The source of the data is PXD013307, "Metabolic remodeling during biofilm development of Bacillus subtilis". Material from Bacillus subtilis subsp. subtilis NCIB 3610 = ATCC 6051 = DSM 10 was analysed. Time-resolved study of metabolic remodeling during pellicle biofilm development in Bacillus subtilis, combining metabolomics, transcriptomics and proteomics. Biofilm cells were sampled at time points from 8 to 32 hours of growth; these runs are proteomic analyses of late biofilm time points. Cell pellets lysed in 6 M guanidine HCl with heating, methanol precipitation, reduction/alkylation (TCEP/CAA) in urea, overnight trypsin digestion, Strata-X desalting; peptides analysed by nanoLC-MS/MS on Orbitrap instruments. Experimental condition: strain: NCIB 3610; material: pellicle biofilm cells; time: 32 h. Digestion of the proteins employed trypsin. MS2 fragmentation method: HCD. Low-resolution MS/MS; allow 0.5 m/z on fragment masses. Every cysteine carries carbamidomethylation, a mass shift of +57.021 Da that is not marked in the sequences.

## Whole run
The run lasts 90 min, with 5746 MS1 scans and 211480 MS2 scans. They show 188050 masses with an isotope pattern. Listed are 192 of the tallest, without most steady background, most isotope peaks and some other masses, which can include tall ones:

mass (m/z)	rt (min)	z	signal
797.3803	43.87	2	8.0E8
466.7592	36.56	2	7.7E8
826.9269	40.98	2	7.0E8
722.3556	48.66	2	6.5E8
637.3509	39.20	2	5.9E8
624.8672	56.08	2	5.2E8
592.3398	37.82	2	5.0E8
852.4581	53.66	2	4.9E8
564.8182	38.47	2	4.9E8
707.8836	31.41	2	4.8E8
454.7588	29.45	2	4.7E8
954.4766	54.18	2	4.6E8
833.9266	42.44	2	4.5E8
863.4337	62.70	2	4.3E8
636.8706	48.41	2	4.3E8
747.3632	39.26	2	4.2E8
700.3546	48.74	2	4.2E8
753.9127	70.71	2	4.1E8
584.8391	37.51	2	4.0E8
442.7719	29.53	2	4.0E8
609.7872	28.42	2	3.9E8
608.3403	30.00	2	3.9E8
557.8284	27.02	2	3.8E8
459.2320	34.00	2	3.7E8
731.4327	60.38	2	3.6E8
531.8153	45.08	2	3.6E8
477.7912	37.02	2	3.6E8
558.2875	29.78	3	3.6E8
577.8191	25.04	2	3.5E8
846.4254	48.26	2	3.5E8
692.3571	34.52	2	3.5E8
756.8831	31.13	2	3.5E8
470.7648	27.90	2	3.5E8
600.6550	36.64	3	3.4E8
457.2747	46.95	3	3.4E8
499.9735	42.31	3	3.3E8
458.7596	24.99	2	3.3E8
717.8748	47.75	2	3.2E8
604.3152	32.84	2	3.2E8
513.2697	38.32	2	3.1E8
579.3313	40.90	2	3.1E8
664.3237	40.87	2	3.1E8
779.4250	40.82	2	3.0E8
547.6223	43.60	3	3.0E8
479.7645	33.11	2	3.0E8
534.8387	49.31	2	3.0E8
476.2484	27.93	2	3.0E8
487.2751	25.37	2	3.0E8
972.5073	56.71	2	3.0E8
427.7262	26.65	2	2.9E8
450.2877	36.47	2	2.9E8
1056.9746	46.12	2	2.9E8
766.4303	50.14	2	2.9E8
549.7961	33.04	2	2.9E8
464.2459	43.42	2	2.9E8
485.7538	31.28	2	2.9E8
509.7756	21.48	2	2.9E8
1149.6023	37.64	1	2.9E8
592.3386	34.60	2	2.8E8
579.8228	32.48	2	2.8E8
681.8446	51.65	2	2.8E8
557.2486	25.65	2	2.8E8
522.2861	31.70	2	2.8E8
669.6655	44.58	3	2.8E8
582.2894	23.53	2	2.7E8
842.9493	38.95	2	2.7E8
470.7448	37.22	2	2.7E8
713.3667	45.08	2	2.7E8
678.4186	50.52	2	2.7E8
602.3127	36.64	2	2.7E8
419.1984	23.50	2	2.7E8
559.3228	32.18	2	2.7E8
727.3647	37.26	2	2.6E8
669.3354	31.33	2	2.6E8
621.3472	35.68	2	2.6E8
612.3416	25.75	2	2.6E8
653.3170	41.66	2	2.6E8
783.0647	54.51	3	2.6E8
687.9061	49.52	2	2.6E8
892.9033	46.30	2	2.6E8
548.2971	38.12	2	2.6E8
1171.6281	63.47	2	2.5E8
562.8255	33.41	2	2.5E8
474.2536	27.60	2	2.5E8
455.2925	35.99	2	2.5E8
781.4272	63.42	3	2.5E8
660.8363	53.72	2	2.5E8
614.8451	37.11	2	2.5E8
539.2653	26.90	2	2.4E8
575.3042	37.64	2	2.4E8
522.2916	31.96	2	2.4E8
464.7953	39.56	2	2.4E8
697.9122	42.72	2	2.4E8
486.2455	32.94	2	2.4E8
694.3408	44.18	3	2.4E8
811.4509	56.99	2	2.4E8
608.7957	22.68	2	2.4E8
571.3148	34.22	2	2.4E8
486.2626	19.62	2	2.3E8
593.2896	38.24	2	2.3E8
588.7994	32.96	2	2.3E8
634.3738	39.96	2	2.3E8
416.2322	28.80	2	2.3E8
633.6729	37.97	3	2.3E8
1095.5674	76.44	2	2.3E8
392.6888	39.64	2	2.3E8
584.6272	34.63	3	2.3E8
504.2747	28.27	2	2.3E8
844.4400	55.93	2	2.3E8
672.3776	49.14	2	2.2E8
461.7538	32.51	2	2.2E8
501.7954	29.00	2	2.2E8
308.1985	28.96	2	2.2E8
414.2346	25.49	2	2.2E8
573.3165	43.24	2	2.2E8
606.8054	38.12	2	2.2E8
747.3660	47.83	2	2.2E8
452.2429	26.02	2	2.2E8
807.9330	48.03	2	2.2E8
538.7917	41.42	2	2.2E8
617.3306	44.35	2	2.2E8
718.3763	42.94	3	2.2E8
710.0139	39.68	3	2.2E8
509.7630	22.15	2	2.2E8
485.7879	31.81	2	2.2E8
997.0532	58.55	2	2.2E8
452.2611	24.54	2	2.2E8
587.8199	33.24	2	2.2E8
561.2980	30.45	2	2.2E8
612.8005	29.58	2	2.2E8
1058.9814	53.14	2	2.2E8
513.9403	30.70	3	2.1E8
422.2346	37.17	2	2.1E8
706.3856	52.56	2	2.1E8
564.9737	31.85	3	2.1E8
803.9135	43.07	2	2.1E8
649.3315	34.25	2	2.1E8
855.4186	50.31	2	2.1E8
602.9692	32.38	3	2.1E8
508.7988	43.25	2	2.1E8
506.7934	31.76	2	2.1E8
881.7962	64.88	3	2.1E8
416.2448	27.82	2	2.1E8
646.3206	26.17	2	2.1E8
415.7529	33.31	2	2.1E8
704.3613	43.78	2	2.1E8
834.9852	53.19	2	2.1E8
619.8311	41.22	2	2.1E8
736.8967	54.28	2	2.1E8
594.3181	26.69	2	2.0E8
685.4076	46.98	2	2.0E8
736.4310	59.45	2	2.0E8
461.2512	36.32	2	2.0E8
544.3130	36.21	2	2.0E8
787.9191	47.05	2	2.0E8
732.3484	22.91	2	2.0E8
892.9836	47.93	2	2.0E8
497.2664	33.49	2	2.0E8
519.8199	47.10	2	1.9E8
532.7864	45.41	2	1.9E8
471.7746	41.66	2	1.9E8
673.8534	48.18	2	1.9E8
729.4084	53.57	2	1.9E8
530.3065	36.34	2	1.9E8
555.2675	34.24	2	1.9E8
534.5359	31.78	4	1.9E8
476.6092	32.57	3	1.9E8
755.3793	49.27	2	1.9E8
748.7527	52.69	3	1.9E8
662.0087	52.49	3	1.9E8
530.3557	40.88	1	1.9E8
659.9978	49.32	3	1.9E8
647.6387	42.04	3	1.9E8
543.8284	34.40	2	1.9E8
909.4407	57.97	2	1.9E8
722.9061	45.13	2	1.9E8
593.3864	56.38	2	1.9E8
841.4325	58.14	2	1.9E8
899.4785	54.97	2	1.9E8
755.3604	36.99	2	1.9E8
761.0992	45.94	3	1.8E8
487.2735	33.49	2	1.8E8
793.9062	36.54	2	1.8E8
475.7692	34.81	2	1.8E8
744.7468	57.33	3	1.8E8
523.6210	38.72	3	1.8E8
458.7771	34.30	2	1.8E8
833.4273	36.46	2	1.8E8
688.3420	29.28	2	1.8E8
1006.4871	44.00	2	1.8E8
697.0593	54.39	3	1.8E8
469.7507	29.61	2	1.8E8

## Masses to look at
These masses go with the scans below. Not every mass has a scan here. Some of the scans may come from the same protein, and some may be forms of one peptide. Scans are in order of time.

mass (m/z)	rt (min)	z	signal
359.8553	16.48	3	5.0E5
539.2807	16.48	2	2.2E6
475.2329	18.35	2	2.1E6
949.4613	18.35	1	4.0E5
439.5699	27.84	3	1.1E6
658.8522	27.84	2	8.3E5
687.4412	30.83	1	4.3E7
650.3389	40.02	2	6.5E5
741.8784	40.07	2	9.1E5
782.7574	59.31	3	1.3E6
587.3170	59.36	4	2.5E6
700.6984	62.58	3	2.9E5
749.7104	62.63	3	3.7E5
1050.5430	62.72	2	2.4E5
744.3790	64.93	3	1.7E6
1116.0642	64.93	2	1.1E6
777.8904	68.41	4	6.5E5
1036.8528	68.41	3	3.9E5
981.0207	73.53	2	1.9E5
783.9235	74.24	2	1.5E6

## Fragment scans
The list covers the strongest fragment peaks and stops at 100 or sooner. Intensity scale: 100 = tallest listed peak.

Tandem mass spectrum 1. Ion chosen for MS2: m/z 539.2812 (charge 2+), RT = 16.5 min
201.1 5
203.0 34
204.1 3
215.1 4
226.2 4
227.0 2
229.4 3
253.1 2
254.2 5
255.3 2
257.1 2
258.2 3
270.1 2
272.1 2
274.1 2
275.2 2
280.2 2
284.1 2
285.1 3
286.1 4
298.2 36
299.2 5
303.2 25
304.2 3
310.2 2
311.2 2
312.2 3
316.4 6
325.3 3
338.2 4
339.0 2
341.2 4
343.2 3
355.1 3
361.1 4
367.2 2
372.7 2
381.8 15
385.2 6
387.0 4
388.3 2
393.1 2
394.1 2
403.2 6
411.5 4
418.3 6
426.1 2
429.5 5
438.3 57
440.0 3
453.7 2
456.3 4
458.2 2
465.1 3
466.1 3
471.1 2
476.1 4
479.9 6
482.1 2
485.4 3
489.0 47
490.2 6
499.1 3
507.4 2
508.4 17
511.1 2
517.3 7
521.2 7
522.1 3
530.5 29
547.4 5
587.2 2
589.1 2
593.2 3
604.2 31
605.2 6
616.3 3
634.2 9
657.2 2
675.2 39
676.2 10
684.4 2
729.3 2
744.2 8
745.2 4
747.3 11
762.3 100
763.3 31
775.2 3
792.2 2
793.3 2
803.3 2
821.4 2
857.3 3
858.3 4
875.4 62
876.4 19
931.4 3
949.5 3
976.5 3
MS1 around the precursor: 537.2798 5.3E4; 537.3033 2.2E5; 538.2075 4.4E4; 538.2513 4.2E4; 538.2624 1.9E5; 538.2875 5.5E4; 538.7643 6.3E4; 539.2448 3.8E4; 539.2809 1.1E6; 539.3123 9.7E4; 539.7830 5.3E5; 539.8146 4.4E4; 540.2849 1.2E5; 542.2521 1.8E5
Likeliest peptide: TTLSADADRK, probability 99%
From: Phosphoenolpyruvate carboxykinase (ATP) (pckA, P54418)
Ion assignments: {"y2": 303.2, "y5": 604.2, "y6": 675.2, "y7": 762.3, "y7 2+": 381.8, "y8": 875.4, "y8 2+": 438.3, "y9": 976.5, "b2": 203.0, "b4": 403.2, "b6": 589.1, "b8": 775.2, "b9": 931.4, "y2-NH3": 286.1, "y8-H2O": 857.3, "b3-H2O": 298.2, "b4-H2O": 385.2, "a8": 747.3, "y4 or y9 2+": 489.0, "p-H2O 2+": 530.5, "y5 M+1": 605.2, "y6 M+1": 676.2, "y7 M+1": 763.3, "y8 M+1": 876.4}

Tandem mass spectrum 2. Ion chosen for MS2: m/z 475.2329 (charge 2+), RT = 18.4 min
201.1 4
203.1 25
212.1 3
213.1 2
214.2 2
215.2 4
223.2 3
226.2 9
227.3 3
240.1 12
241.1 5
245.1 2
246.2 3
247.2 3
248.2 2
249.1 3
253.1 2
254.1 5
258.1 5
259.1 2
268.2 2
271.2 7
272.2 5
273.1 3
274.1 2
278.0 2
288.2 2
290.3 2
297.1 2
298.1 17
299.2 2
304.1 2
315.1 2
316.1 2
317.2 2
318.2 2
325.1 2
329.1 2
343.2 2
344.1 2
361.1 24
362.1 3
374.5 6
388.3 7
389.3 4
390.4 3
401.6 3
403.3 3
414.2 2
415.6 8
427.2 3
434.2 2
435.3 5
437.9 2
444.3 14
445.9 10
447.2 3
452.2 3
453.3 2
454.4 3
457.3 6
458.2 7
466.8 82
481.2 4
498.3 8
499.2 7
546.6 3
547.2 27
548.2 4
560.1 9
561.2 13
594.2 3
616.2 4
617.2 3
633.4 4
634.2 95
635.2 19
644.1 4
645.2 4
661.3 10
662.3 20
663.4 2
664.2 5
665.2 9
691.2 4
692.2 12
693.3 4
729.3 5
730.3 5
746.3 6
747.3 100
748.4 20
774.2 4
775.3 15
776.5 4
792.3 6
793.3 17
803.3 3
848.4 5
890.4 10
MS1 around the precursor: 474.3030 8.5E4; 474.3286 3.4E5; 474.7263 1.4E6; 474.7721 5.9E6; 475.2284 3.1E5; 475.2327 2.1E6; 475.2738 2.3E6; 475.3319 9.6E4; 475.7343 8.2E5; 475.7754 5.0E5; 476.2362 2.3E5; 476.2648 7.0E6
Relative to scan 1, the neutral mass is about 128.10 Da lighter. The peaks in common include scan 1's b2 and b8. Moved by the same mass: that scan's y6 to 547.2 (y5 here), y7 to 634.2 (y6 here), y8 to 747.3 (y7 here), y9 to 848.4 (y8 here).
Likeliest peptide: TTLSADADR, probability 99%
From: Phosphoenolpyruvate carboxykinase (ATP) (pckA, P54418)
Ion assignments: {"y3": 361.1, "y5": 547.2, "y6": 634.2, "y7": 747.3, "y8": 848.4, "b2": 203.1, "b3": 316.1, "b8": 775.3, "y3-NH3": 344.1, "y6-H2O": 616.2, "y7-H2O": 729.3, "b3-H2O": 298.1, "a3": 288.2, "y3 M+1": 362.1, "y5 M+1": 548.2, "y6 M+1": 635.2, "y7 M+1": 748.4, "b8 M+1": 776.5}

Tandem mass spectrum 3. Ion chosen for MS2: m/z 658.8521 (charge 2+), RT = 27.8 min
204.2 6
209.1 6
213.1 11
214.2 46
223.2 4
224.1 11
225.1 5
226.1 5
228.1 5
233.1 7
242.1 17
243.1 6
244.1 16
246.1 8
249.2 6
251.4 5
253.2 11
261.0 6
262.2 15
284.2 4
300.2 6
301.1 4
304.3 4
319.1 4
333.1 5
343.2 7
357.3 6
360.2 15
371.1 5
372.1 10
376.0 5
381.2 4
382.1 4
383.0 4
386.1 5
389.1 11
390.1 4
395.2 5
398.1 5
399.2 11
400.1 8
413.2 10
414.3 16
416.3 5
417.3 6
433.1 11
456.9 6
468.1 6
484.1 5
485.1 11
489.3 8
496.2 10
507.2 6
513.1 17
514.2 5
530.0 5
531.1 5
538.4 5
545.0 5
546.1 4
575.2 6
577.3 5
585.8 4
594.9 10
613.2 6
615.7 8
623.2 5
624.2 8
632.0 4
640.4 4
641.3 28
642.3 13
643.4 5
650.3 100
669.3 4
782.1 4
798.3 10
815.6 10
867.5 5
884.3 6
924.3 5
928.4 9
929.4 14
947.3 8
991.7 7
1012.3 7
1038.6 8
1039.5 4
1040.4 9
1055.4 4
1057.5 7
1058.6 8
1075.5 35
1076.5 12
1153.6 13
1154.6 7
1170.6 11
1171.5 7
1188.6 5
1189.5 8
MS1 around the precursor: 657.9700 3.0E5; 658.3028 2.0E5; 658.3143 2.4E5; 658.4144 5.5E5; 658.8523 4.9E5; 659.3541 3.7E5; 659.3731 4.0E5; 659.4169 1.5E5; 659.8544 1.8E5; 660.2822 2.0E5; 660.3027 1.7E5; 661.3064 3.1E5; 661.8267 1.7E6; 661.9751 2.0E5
Likeliest peptide: QLFIRPEGNDK, probability 99%
From: Phosphoenolpyruvate carboxykinase (ATP) (pckA, P54418)
Ion assignments: {"y2": 262.2, "y3": 376.0, "y4": 433.1, "y7": 815.6, "y8": 928.4, "y9": 1075.5, "y10": 1188.6, "y10 2+": 594.9, "b2": 242.1, "b3": 389.1, "b9": 1055.4, "b10": 1170.6, "y2-H2O": 244.1, "y7-NH3": 798.3, "y9-H2O": 1057.5, "b2-H2O": 224.1, "b3-H2O": 371.1, "b3-NH3": 372.1, "b4-NH3": 485.1, "b5-H2O": 640.4, "b7-NH3": 867.5, "b9-NH3": 1038.6, "b10-NH3": 1153.6, "a2": 214.2, "b5-NH3 or y6-H2O": 641.3, "b9-NH3 M+1": 1039.5, "y9 M+1": 1076.5, "b10-NH3 M+1": 1154.6}

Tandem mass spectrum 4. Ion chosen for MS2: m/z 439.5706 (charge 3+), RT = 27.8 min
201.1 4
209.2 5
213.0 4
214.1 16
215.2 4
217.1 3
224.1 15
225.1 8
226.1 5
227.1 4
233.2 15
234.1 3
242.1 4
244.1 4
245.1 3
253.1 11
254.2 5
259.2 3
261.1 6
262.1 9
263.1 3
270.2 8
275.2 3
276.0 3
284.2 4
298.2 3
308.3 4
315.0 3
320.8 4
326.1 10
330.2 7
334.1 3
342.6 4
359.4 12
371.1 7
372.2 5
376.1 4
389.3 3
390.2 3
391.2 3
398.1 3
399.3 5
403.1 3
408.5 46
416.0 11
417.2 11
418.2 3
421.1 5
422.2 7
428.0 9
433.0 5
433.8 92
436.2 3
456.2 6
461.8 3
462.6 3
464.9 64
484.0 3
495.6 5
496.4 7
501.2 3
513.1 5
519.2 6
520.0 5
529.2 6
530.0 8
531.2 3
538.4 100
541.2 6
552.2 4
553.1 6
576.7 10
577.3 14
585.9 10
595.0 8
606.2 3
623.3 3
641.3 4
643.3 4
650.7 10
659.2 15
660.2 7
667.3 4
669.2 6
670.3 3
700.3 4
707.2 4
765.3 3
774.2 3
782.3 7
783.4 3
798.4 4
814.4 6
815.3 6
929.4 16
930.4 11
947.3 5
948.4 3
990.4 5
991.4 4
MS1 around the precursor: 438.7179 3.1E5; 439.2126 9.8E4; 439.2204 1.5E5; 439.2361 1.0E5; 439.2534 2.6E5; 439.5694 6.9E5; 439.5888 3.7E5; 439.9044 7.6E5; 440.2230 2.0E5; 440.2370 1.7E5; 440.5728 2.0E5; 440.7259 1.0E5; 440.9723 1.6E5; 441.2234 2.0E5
Same neutral mass as scan 3, at another charge and at about the same time. The peaks in common include scan 3's b2, b3, y2, y3 and y10 2+.
Likeliest peptide: QLFIRPEGNDK, probability 99%
From: Phosphoenolpyruvate carboxykinase (ATP) (pckA, P54418)
Ion assignments: {"y2": 262.1, "y3": 376.1, "y6": 659.2, "y7 2+": 408.5, "y8 2+": 464.9, "y9 2+": 538.4, "y9 3+": 359.4, "y10 2+": 595.0, "b2": 242.1, "b3": 389.3, "b2-H2O": 224.1, "a2": 214.1, "b10-NH3 2+ or b10-H2O 2+": 577.3, "b10 2+ or y10-H2O 2+": 585.9, "p-H2O 3+": 433.8, "y6 M+1": 660.2}

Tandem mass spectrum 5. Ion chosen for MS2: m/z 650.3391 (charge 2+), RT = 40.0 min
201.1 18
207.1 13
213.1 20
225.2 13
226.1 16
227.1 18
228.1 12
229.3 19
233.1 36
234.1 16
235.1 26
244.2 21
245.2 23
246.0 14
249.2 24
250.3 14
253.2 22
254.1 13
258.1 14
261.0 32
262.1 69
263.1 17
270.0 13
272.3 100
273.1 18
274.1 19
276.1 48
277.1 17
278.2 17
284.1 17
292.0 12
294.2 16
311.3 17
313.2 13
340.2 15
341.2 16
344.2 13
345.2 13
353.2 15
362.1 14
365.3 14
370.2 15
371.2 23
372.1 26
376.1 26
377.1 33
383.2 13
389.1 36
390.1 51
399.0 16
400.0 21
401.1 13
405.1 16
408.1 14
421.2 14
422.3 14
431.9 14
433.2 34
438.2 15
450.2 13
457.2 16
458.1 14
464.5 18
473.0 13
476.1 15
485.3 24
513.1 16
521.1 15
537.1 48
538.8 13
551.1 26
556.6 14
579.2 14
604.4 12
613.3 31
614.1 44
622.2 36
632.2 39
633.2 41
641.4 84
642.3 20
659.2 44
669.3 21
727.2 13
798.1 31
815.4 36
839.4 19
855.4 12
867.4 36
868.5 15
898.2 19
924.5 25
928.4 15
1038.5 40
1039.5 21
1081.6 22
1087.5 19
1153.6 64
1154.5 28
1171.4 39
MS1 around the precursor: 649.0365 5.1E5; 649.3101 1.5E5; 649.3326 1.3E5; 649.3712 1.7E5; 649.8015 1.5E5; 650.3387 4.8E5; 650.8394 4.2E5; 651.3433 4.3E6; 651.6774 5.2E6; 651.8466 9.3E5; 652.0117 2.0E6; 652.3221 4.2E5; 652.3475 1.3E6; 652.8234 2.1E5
Compared with scan 3, this peptide measures about 17.03 Da lighter. Shared peaks include scan 3's y2, y3, y4, y7 and y8. Moved by the same mass: that scan's b2 to 225.2, b3 to 372.1, b9 to 1038.5, b10 to 1153.6.
Likeliest peptide: [Gln->pyro-Glu]-QLFIRPEGNDK, probability 99%
From: Phosphoenolpyruvate carboxykinase (ATP) (pckA, P54418)
Ion assignments: {"y2": 262.1, "y3": 376.1, "y4": 433.2, "y6": 659.2, "y7": 815.4, "y8": 928.4, "b2": 225.2, "b3": 372.1, "b4": 485.3, "b7": 867.4, "b8": 924.5, "b9": 1038.5, "b10": 1153.6, "y2-H2O": 244.2, "b2-H2O": 207.1, "a3": 344.2, "a4": 457.2, "b7 M+1": 868.5, "b9 M+1": 1039.5, "b10 M+1": 1154.5}

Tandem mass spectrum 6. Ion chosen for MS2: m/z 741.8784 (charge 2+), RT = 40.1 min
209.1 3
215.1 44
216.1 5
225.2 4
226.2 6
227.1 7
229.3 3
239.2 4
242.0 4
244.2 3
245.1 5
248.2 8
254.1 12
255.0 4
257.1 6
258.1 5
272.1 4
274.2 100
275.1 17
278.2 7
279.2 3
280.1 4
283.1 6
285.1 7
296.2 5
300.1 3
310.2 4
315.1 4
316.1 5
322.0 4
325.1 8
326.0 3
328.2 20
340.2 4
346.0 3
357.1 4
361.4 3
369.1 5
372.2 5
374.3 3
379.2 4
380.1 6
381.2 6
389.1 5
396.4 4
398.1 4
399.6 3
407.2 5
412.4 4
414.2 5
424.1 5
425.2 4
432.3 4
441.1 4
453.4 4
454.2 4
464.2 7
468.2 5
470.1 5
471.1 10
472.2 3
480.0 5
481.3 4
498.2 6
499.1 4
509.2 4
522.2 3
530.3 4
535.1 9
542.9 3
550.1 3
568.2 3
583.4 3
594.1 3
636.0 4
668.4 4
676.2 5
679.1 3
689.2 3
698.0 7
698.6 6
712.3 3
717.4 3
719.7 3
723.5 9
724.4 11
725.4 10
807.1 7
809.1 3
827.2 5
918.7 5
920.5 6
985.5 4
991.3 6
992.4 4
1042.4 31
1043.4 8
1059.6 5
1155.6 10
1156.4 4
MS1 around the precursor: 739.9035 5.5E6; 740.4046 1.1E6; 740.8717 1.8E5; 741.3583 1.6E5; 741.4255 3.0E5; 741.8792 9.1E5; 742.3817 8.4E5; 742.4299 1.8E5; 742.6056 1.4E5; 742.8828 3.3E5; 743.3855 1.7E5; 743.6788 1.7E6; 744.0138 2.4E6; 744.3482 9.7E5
Likeliest peptide: TILIGGTEYAGEMK, probability 99%
From: Phosphoenolpyruvate carboxykinase (ATP) (pckA, P54418)
Ion assignments: {"y2": 278.2, "y3": 407.2, "y4": 464.2, "y5": 535.1, "y7": 827.2, "y9": 985.5, "y10": 1042.4, "y11": 1155.6, "b2": 215.1, "b3": 328.2, "b3-H2O": 310.2, "y10 M+1": 1043.4, "y11 M+1": 1156.4}

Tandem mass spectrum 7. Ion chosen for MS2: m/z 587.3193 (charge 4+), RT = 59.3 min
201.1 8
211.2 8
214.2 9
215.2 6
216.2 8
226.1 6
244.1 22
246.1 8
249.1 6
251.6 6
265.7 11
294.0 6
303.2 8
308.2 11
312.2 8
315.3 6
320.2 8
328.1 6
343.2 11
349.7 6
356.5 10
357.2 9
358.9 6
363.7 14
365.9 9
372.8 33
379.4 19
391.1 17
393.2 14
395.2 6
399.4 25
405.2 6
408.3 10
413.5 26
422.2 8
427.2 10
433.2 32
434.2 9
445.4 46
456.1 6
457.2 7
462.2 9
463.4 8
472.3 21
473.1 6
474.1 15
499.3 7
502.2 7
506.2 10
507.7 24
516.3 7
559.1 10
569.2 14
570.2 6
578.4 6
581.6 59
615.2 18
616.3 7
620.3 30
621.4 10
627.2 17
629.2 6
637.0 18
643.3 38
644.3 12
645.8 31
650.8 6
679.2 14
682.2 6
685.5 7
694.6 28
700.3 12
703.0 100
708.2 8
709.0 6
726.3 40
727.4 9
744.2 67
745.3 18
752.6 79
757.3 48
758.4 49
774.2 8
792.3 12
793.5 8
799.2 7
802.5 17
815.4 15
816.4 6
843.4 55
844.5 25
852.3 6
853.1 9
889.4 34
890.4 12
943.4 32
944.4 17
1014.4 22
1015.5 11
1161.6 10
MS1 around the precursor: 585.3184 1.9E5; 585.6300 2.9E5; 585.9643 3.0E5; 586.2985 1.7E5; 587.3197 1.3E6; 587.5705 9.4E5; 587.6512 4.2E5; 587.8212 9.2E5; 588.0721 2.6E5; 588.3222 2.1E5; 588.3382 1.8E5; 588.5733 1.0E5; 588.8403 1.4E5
Likeliest peptide: YRLPITVVNEFAWHNLFAR, probability 99%
From: Phosphoenolpyruvate carboxykinase (ATP) (pckA, P54418)
Ion assignments: {"y2": 246.1, "y3": 393.2, "y4": 506.2, "y5": 620.3, "y6": 757.3, "y7": 943.4, "y8": 1014.4, "y8 2+": 507.7, "y9": 1161.6, "y9 2+": 581.6, "y10 2+": 645.8, "y11 2+": 703.0, "y12 2+": 752.6, "b3": 433.2, "b4 2+": 265.7, "b5": 643.3, "b6 2+": 372.8, "b7": 843.4, "b7 2+": 422.2, "b6-H2O": 726.3, "a3": 405.2, "a7": 815.4, "y7 2+ or b8 2+": 472.3, "b3 M+1": 434.2, "y5 M+1": 621.4, "b5 M+1": 644.3, "b6-H2O M+1": 727.4, "b7 M+1": 844.5, "y7 M+1": 944.4, "y8 M+1": 1015.5}

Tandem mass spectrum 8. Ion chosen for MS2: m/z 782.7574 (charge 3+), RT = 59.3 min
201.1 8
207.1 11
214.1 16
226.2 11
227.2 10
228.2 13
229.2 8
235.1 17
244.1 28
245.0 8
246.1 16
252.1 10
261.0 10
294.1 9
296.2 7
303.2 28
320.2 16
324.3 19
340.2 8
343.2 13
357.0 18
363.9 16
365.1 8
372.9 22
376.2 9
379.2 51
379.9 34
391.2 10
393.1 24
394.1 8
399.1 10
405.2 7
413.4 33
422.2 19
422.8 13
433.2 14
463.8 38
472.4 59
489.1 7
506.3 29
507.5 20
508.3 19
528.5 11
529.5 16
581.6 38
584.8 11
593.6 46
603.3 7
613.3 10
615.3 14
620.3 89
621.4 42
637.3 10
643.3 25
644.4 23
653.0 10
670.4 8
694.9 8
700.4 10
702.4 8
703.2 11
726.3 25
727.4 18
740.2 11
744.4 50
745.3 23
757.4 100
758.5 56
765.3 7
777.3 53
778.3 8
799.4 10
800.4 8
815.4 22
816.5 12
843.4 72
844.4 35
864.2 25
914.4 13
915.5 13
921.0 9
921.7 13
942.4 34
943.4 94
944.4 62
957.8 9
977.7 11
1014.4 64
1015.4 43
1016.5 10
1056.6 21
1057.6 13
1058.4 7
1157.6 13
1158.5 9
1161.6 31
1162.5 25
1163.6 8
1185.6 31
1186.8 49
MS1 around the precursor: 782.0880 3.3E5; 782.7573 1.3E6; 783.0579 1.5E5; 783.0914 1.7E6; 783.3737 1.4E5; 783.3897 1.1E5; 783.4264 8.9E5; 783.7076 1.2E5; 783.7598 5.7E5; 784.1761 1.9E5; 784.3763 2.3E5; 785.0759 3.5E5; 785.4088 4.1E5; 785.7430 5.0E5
Same neutral mass as scan 7, at another charge and at about the same time. The peaks in common include that scan's y3, y4, y5, y6, y7, y8, y9 and y9 2+.
Likeliest peptide: YRLPITVVNEFAWHNLFAR, probability 99%
From: Phosphoenolpyruvate carboxykinase (ATP) (pckA, P54418)
Ion assignments: {"y2": 246.1, "y3": 393.1, "y4": 506.3, "y5": 620.3, "y6": 757.4, "y6 2+": 379.2, "y7": 943.4, "y8": 1014.4, "y9": 1161.6, "y9 2+": 581.6, "b2": 320.2, "b3": 433.2, "b5": 643.3, "b6": 744.4, "b6 2+": 372.9, "b7": 843.4, "b7 2+": 422.2, "b8": 942.4, "b9": 1056.6, "b10": 1185.6, "b10 2+": 593.6, "b12 2+": 702.4, "b14 2+": 864.2, "b15 2+": 921.0, "b16 2+": 977.7, "y3-NH3": 376.2, "y4-NH3": 489.1, "y5-NH3": 603.3, "b6-H2O": 726.3, "a3": 405.2, "a5": 615.3, "a7": 815.4, "y3 M+1": 394.1, "y5 M+1": 621.4, "b6 M+1": 745.3, "y6 M+1": 758.5, "b7 M+1": 844.4, "y7 M+1": 944.4, "y8 M+1": 1015.4, "b9 M+1": 1057.6, "y9 M+1": 1162.5}

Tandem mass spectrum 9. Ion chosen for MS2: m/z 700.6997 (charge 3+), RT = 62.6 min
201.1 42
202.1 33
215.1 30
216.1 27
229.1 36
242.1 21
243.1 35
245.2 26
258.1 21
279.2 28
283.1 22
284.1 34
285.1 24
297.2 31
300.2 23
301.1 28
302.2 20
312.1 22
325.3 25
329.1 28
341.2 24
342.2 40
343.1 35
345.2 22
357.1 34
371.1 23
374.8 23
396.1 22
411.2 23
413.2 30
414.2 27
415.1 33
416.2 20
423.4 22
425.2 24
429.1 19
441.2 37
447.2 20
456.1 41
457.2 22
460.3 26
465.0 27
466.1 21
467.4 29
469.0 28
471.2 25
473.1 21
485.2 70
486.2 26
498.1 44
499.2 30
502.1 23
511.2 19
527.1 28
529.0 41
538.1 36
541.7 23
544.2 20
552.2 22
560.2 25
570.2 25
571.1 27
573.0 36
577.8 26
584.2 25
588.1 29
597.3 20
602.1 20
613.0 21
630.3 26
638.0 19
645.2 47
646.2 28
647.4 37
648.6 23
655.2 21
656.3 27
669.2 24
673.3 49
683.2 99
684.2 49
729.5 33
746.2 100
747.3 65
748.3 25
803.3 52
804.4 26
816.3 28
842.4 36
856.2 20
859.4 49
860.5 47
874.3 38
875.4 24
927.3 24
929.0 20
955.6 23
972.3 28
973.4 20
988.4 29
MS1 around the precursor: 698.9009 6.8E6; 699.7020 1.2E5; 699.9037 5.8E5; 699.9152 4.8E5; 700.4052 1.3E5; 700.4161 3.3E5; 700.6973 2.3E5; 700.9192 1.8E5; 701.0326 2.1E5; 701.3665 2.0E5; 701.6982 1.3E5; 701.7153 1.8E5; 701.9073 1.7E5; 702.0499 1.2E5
Likeliest peptide: NSVDLTADLQALLTCPNVR, probability 99%
From: Phosphoenolpyruvate carboxykinase (ATP) (pckA, P54418)
Ion assignments: {"y4": 485.2, "y4 2+": 243.1, "y5": 645.2, "y6": 746.2, "y7": 859.4, "b3": 301.1, "b6": 630.3, "b8": 816.3, "y3-NH3": 371.1, "b3-H2O": 283.1, "b5-H2O": 511.2, "b7-H2O": 683.2, "y4 M+1": 486.2, "b7-H2O M+1": 684.2}

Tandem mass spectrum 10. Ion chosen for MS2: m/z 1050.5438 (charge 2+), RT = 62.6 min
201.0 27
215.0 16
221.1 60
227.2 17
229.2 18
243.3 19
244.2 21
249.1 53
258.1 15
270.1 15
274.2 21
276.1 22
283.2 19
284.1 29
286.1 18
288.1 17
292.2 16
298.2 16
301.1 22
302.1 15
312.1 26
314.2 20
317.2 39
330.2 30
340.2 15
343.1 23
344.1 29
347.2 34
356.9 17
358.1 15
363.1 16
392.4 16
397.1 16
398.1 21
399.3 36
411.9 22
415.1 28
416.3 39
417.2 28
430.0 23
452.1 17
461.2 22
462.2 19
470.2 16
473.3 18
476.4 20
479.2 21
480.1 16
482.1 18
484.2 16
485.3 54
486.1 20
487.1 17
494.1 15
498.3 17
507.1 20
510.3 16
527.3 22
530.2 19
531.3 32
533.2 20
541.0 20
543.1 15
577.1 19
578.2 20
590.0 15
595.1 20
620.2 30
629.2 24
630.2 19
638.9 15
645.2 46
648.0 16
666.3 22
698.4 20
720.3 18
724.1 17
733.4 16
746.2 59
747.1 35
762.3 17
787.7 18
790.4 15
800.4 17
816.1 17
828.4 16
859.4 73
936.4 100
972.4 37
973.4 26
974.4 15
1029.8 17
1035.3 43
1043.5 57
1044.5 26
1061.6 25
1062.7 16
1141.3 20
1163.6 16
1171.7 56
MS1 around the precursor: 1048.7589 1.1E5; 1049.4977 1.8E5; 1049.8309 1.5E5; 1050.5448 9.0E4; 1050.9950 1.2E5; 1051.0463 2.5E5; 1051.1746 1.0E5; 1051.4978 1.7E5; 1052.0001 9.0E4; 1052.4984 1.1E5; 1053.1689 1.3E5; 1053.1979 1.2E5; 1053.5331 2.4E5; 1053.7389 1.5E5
The same neutral mass as scan 9, at another charge and at about the same time. The peaks in common include that scan's b3, b8, y4, y5, y6 and y7.
Likeliest peptide: NSVDLTADLQALLTCPNVR, probability 99%
From: Phosphoenolpyruvate carboxykinase (ATP) (pckA, P54418)
Ion assignments: {"y2": 274.2, "y4": 485.3, "y5": 645.2, "y6": 746.2, "y7": 859.4, "y8": 972.4, "y9": 1043.5, "y10": 1171.7, "b3": 301.1, "b4": 416.3, "b8": 816.1, "b3-H2O": 283.2, "b3-NH3": 284.1, "b4-H2O": 398.1, "y4 M+1": 486.1, "y6 M+1": 747.1, "y8 M+1": 973.4, "y9 M+1": 1044.5}

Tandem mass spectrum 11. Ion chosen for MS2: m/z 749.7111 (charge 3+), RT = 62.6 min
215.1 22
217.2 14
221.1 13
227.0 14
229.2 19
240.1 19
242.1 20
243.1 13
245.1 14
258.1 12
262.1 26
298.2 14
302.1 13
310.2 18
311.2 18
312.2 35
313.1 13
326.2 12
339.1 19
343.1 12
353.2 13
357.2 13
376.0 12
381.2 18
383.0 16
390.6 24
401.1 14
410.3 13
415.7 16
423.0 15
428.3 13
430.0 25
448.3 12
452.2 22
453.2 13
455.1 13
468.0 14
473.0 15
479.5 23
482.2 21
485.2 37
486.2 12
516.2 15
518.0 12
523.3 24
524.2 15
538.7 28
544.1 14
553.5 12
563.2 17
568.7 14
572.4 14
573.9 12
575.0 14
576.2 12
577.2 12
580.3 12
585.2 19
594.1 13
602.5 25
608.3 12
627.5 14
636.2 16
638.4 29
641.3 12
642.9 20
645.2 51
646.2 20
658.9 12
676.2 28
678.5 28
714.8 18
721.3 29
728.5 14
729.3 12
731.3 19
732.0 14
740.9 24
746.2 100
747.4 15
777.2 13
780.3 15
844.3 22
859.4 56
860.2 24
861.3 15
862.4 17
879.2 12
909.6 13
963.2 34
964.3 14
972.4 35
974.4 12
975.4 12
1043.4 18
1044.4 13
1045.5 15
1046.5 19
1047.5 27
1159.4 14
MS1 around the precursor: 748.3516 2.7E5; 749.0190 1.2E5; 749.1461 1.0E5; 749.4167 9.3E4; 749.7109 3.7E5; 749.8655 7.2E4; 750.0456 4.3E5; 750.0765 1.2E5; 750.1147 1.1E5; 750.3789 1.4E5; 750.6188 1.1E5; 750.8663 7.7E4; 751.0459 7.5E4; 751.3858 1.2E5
Against scan 9, this peptide measures about 147.03 Da heavier. Recurring here: that scan's y4, y5, y6 and y7. Shifted by that mass: that scan's b6 to 777.2 (b7 here), b8 to 963.2 (b9 here).
Likeliest peptide: M[Oxidation]NSVDLTADLQALLTCPNVR, probability 99%
From: Phosphoenolpyruvate carboxykinase (ATP) (pckA, P54418)
Ion assignments: {"y4": 485.2, "y5": 645.2, "y6": 746.2, "y7": 859.4, "y8": 972.4, "y9": 1043.4, "y11 2+": 642.9, "b2": 262.1, "b6": 676.2, "b7": 777.2, "b9": 963.2, "b10 2+": 538.7, "b12 2+": 638.4, "y4 M+1": 486.2, "y5 M+1": 646.2, "y6 M+1": 747.4, "y7 M+1": 860.2, "b9 M+1": 964.3, "y9 M+1": 1044.4}

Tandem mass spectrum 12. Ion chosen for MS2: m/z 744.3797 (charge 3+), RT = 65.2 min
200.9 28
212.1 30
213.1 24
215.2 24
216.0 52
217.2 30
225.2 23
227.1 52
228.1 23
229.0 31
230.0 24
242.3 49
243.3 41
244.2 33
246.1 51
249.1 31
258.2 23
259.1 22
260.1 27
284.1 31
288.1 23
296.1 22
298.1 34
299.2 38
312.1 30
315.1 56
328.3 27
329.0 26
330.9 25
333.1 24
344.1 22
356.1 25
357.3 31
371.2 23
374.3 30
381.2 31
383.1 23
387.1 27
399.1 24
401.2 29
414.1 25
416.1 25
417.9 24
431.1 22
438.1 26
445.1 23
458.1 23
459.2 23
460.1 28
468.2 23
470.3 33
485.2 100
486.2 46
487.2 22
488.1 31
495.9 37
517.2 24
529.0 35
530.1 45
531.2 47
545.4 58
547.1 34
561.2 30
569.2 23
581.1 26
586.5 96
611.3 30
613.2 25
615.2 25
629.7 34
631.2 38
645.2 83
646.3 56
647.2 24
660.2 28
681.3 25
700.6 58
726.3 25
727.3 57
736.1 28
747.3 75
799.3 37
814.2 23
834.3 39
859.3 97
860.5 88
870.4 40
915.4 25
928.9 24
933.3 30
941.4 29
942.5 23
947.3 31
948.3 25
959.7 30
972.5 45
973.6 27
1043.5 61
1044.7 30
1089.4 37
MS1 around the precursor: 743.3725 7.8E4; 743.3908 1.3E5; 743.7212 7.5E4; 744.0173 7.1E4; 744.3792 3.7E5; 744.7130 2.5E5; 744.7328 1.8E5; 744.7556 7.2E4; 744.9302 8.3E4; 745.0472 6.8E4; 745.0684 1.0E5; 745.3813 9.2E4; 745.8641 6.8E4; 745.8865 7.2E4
Compared with scan 11, the neutral mass is about 15.99 Da lighter. Recurring here: that scan's y4, y5, y7, y8 and y9. Moved by the same mass: that scan's b2 to 246.1, b6 to 660.2, b9 to 947.3.
Likeliest peptide: MNSVDLTADLQALLTCPNVR, probability 99%
From: Phosphoenolpyruvate carboxykinase (ATP) (pckA, P54418)
Ion assignments: {"y4": 485.2, "y5": 645.2, "y7": 859.3, "y8": 972.5, "y9": 1043.5, "y10 2+": 586.5, "y12 2+": 700.6, "y13 2+": 736.1, "b2": 246.1, "b3": 333.1, "b5": 547.1, "b6": 660.2, "b9": 947.3, "b10 2+": 531.2, "y3-NH3": 371.2, "y4-NH3": 468.2, "b4-H2O": 414.1, "y8 M+1": 973.6, "y9 M+1": 1044.7}

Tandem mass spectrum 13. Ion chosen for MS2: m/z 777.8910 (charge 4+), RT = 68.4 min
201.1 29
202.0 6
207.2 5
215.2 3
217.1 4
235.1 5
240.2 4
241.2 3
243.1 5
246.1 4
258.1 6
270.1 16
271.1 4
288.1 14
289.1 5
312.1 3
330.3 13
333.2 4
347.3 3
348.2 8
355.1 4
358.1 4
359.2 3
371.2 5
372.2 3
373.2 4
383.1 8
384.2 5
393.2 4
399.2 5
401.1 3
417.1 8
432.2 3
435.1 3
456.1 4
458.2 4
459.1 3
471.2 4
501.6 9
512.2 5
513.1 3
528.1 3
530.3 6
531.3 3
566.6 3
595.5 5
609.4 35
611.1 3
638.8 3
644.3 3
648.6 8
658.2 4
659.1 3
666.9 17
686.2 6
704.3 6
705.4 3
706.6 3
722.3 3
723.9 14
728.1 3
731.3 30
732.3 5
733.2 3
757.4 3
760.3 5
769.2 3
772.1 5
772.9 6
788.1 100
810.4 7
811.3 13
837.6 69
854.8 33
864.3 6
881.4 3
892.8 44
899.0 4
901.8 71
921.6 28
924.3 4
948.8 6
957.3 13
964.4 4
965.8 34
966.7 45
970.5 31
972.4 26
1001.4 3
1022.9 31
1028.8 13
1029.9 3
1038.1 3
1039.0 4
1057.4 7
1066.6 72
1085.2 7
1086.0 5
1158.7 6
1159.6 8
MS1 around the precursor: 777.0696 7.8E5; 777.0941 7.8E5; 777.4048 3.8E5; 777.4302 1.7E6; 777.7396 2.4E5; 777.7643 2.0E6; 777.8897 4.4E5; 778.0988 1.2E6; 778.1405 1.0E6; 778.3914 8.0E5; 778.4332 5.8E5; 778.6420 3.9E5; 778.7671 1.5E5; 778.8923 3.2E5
Likeliest peptide: SIFSIMNFLLPERDILSMHCSANVGEK, probability 99%
From: Phosphoenolpyruvate carboxykinase (ATP) (pckA, P54418)
Ion assignments: {"y3": 333.2, "y4": 432.2, "y7": 704.3, "y9": 1001.4, "y9 2+": 501.6, "y12 2+": 666.9, "y17 2+": 972.4, "y17 3+": 648.6, "y18 2+": 1028.8, "y22 3+": 854.8, "y24 3+": 921.6, "y25 3+": 970.5, "b2": 201.1, "b3": 348.2, "b4": 435.1, "b3-H2O": 330.3, "y7 M+1": 705.4}

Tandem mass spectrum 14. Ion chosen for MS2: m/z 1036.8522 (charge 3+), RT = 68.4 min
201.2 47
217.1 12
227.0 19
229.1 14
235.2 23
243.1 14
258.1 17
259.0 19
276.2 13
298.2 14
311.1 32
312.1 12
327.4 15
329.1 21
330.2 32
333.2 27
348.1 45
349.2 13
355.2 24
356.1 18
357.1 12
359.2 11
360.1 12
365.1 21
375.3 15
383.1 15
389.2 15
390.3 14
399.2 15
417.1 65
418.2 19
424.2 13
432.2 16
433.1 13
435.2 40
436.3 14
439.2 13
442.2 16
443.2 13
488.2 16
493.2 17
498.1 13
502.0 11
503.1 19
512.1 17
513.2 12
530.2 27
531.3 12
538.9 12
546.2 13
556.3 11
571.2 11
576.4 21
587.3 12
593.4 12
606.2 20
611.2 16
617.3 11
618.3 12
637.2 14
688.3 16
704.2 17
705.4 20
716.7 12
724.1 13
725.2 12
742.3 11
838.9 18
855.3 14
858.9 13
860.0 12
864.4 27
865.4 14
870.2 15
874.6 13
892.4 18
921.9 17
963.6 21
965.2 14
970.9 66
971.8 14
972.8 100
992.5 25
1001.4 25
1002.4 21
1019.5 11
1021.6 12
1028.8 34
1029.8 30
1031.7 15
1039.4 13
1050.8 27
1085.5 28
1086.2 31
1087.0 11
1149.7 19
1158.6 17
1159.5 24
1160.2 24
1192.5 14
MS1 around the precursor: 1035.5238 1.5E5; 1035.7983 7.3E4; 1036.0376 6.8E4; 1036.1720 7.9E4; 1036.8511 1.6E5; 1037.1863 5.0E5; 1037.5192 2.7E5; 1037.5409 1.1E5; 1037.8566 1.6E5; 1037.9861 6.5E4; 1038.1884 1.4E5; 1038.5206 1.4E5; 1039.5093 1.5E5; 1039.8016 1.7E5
The same neutral mass as scan 13, in a different charge state and at about the same time. Shared peaks include that scan's b2, b3, b4, y3, y4, y9 and y18 2+.
Likeliest peptide: SIFSIMNFLLPERDILSMHCSANVGEK, probability 99%
From: Phosphoenolpyruvate carboxykinase (ATP) (pckA, P54418)
Ion assignments: {"y2": 276.2, "y3": 333.2, "y4": 432.2, "y6": 617.3, "y8": 864.4, "y9": 1001.4, "y15 2+": 858.9, "y18 2+": 1028.8, "y20 2+": 1158.6, "b2": 201.2, "b3": 348.1, "b4": 435.2, "y2-H2O": 258.1, "b3-H2O": 330.2, "b4-H2O": 417.1, "b5-H2O": 530.2, "b4-H2O M+1": 418.2, "b4 M+1": 436.3, "b5-H2O M+1": 531.3, "y8 M+1": 865.4}

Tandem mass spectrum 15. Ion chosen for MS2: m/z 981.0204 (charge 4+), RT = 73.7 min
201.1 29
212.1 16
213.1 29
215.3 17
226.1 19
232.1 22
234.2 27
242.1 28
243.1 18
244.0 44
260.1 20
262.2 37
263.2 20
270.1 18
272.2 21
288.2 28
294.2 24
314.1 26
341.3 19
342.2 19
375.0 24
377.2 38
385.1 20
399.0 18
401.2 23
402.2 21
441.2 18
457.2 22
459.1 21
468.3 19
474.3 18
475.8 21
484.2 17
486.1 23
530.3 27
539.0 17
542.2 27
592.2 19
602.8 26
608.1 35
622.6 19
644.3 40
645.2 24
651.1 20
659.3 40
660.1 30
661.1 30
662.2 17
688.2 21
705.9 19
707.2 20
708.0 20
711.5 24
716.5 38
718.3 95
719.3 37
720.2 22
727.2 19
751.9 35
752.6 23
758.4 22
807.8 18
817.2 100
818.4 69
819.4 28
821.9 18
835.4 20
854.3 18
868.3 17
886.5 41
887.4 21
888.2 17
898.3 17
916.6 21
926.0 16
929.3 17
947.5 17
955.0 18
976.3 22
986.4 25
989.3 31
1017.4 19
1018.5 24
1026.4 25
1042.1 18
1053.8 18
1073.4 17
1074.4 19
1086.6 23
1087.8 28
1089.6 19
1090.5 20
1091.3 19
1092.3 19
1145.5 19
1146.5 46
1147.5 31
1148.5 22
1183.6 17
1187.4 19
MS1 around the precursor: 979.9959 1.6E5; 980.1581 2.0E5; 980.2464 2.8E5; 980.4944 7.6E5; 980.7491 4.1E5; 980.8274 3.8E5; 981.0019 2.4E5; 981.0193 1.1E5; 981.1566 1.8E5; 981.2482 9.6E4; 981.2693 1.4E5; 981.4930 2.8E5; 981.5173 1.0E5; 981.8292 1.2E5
Likeliest peptide: none found

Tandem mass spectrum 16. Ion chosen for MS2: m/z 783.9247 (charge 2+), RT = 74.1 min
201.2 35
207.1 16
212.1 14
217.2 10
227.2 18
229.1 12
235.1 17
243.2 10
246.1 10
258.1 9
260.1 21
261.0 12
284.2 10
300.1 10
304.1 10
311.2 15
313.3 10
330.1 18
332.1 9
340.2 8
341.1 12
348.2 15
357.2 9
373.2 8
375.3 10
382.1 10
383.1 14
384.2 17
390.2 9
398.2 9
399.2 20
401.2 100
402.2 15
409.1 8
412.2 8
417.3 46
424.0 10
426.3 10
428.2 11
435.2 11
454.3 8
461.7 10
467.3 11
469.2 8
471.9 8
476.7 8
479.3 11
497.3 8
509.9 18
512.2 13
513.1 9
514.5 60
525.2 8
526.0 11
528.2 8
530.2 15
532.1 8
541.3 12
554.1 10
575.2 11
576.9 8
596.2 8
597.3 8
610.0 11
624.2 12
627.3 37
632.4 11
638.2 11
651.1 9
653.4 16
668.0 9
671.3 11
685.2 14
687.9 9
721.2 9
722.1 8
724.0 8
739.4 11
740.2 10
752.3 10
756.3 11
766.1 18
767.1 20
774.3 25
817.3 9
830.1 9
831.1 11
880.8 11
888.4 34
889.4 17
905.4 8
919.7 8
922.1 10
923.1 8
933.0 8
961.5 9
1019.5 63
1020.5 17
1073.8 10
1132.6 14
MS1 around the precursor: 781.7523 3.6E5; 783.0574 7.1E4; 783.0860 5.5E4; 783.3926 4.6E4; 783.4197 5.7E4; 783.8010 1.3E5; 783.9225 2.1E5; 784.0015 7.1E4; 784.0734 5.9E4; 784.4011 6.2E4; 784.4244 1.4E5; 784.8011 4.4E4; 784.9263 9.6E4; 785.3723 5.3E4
Compared with scan 14, this peptide measures about 1541.70 Da lighter. The peaks in common include scan 14's b2, b3 and b4.
Likeliest peptide: SIFSIMNFLLPER, probability 99%
From: Phosphoenolpyruvate carboxykinase (ATP) (pckA, P54418)
Ion assignments: {"y2": 304.1, "y3": 401.2, "y4": 514.5, "y5": 627.3, "y6": 774.3, "y7": 888.4, "y8": 1019.5, "y9": 1132.6, "b2": 201.2, "b3": 348.2, "b4": 435.2, "b3-H2O": 330.1, "b4-H2O": 417.3, "b5-H2O": 530.2, "y3 M+1": 402.2, "y7 M+1": 889.4, "y8 M+1": 1020.5}

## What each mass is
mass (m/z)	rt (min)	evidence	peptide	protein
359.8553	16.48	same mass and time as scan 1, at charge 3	TTLSADADRK	pckA
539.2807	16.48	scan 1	TTLSADADRK	pckA
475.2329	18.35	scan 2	TTLSADADR	pckA
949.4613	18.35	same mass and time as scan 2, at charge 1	TTLSADADR	pckA
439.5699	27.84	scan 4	QLFIRPEGNDK	pckA
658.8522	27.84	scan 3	QLFIRPEGNDK	pckA
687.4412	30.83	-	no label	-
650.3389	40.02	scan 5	[Gln->pyro-Glu]-QLFIRPEGNDK	pckA
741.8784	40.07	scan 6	TILIGGTEYAGEMK	pckA
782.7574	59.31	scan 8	YRLPITVVNEFAWHNLFAR	pckA
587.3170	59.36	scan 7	YRLPITVVNEFAWHNLFAR	pckA
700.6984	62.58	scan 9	NSVDLTADLQALLTCPNVR	pckA
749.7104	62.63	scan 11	M[Oxidation]NSVDLTADLQALLTCPNVR	pckA
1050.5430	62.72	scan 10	NSVDLTADLQALLTCPNVR	pckA
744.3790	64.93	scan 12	MNSVDLTADLQALLTCPNVR	pckA
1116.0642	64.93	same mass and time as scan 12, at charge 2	MNSVDLTADLQALLTCPNVR	pckA
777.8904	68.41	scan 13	SIFSIMNFLLPERDILSMHCSANVGEK	pckA
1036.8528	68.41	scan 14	SIFSIMNFLLPERDILSMHCSANVGEK	pckA
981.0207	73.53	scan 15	no label	-
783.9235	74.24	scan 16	SIFSIMNFLLPER	pckA

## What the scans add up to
- Scans 1, 2, 3, 4, 5, 6, 7, 8, 9, 10, 11, 12, 13, 14 and 16: 9 peptides of Phosphoenolpyruvate carboxykinase (ATP) (pckA, P54418). These scans cover residues 1-20, 117-146, 184-197, 199-225 and 240-249 of its 527 residues.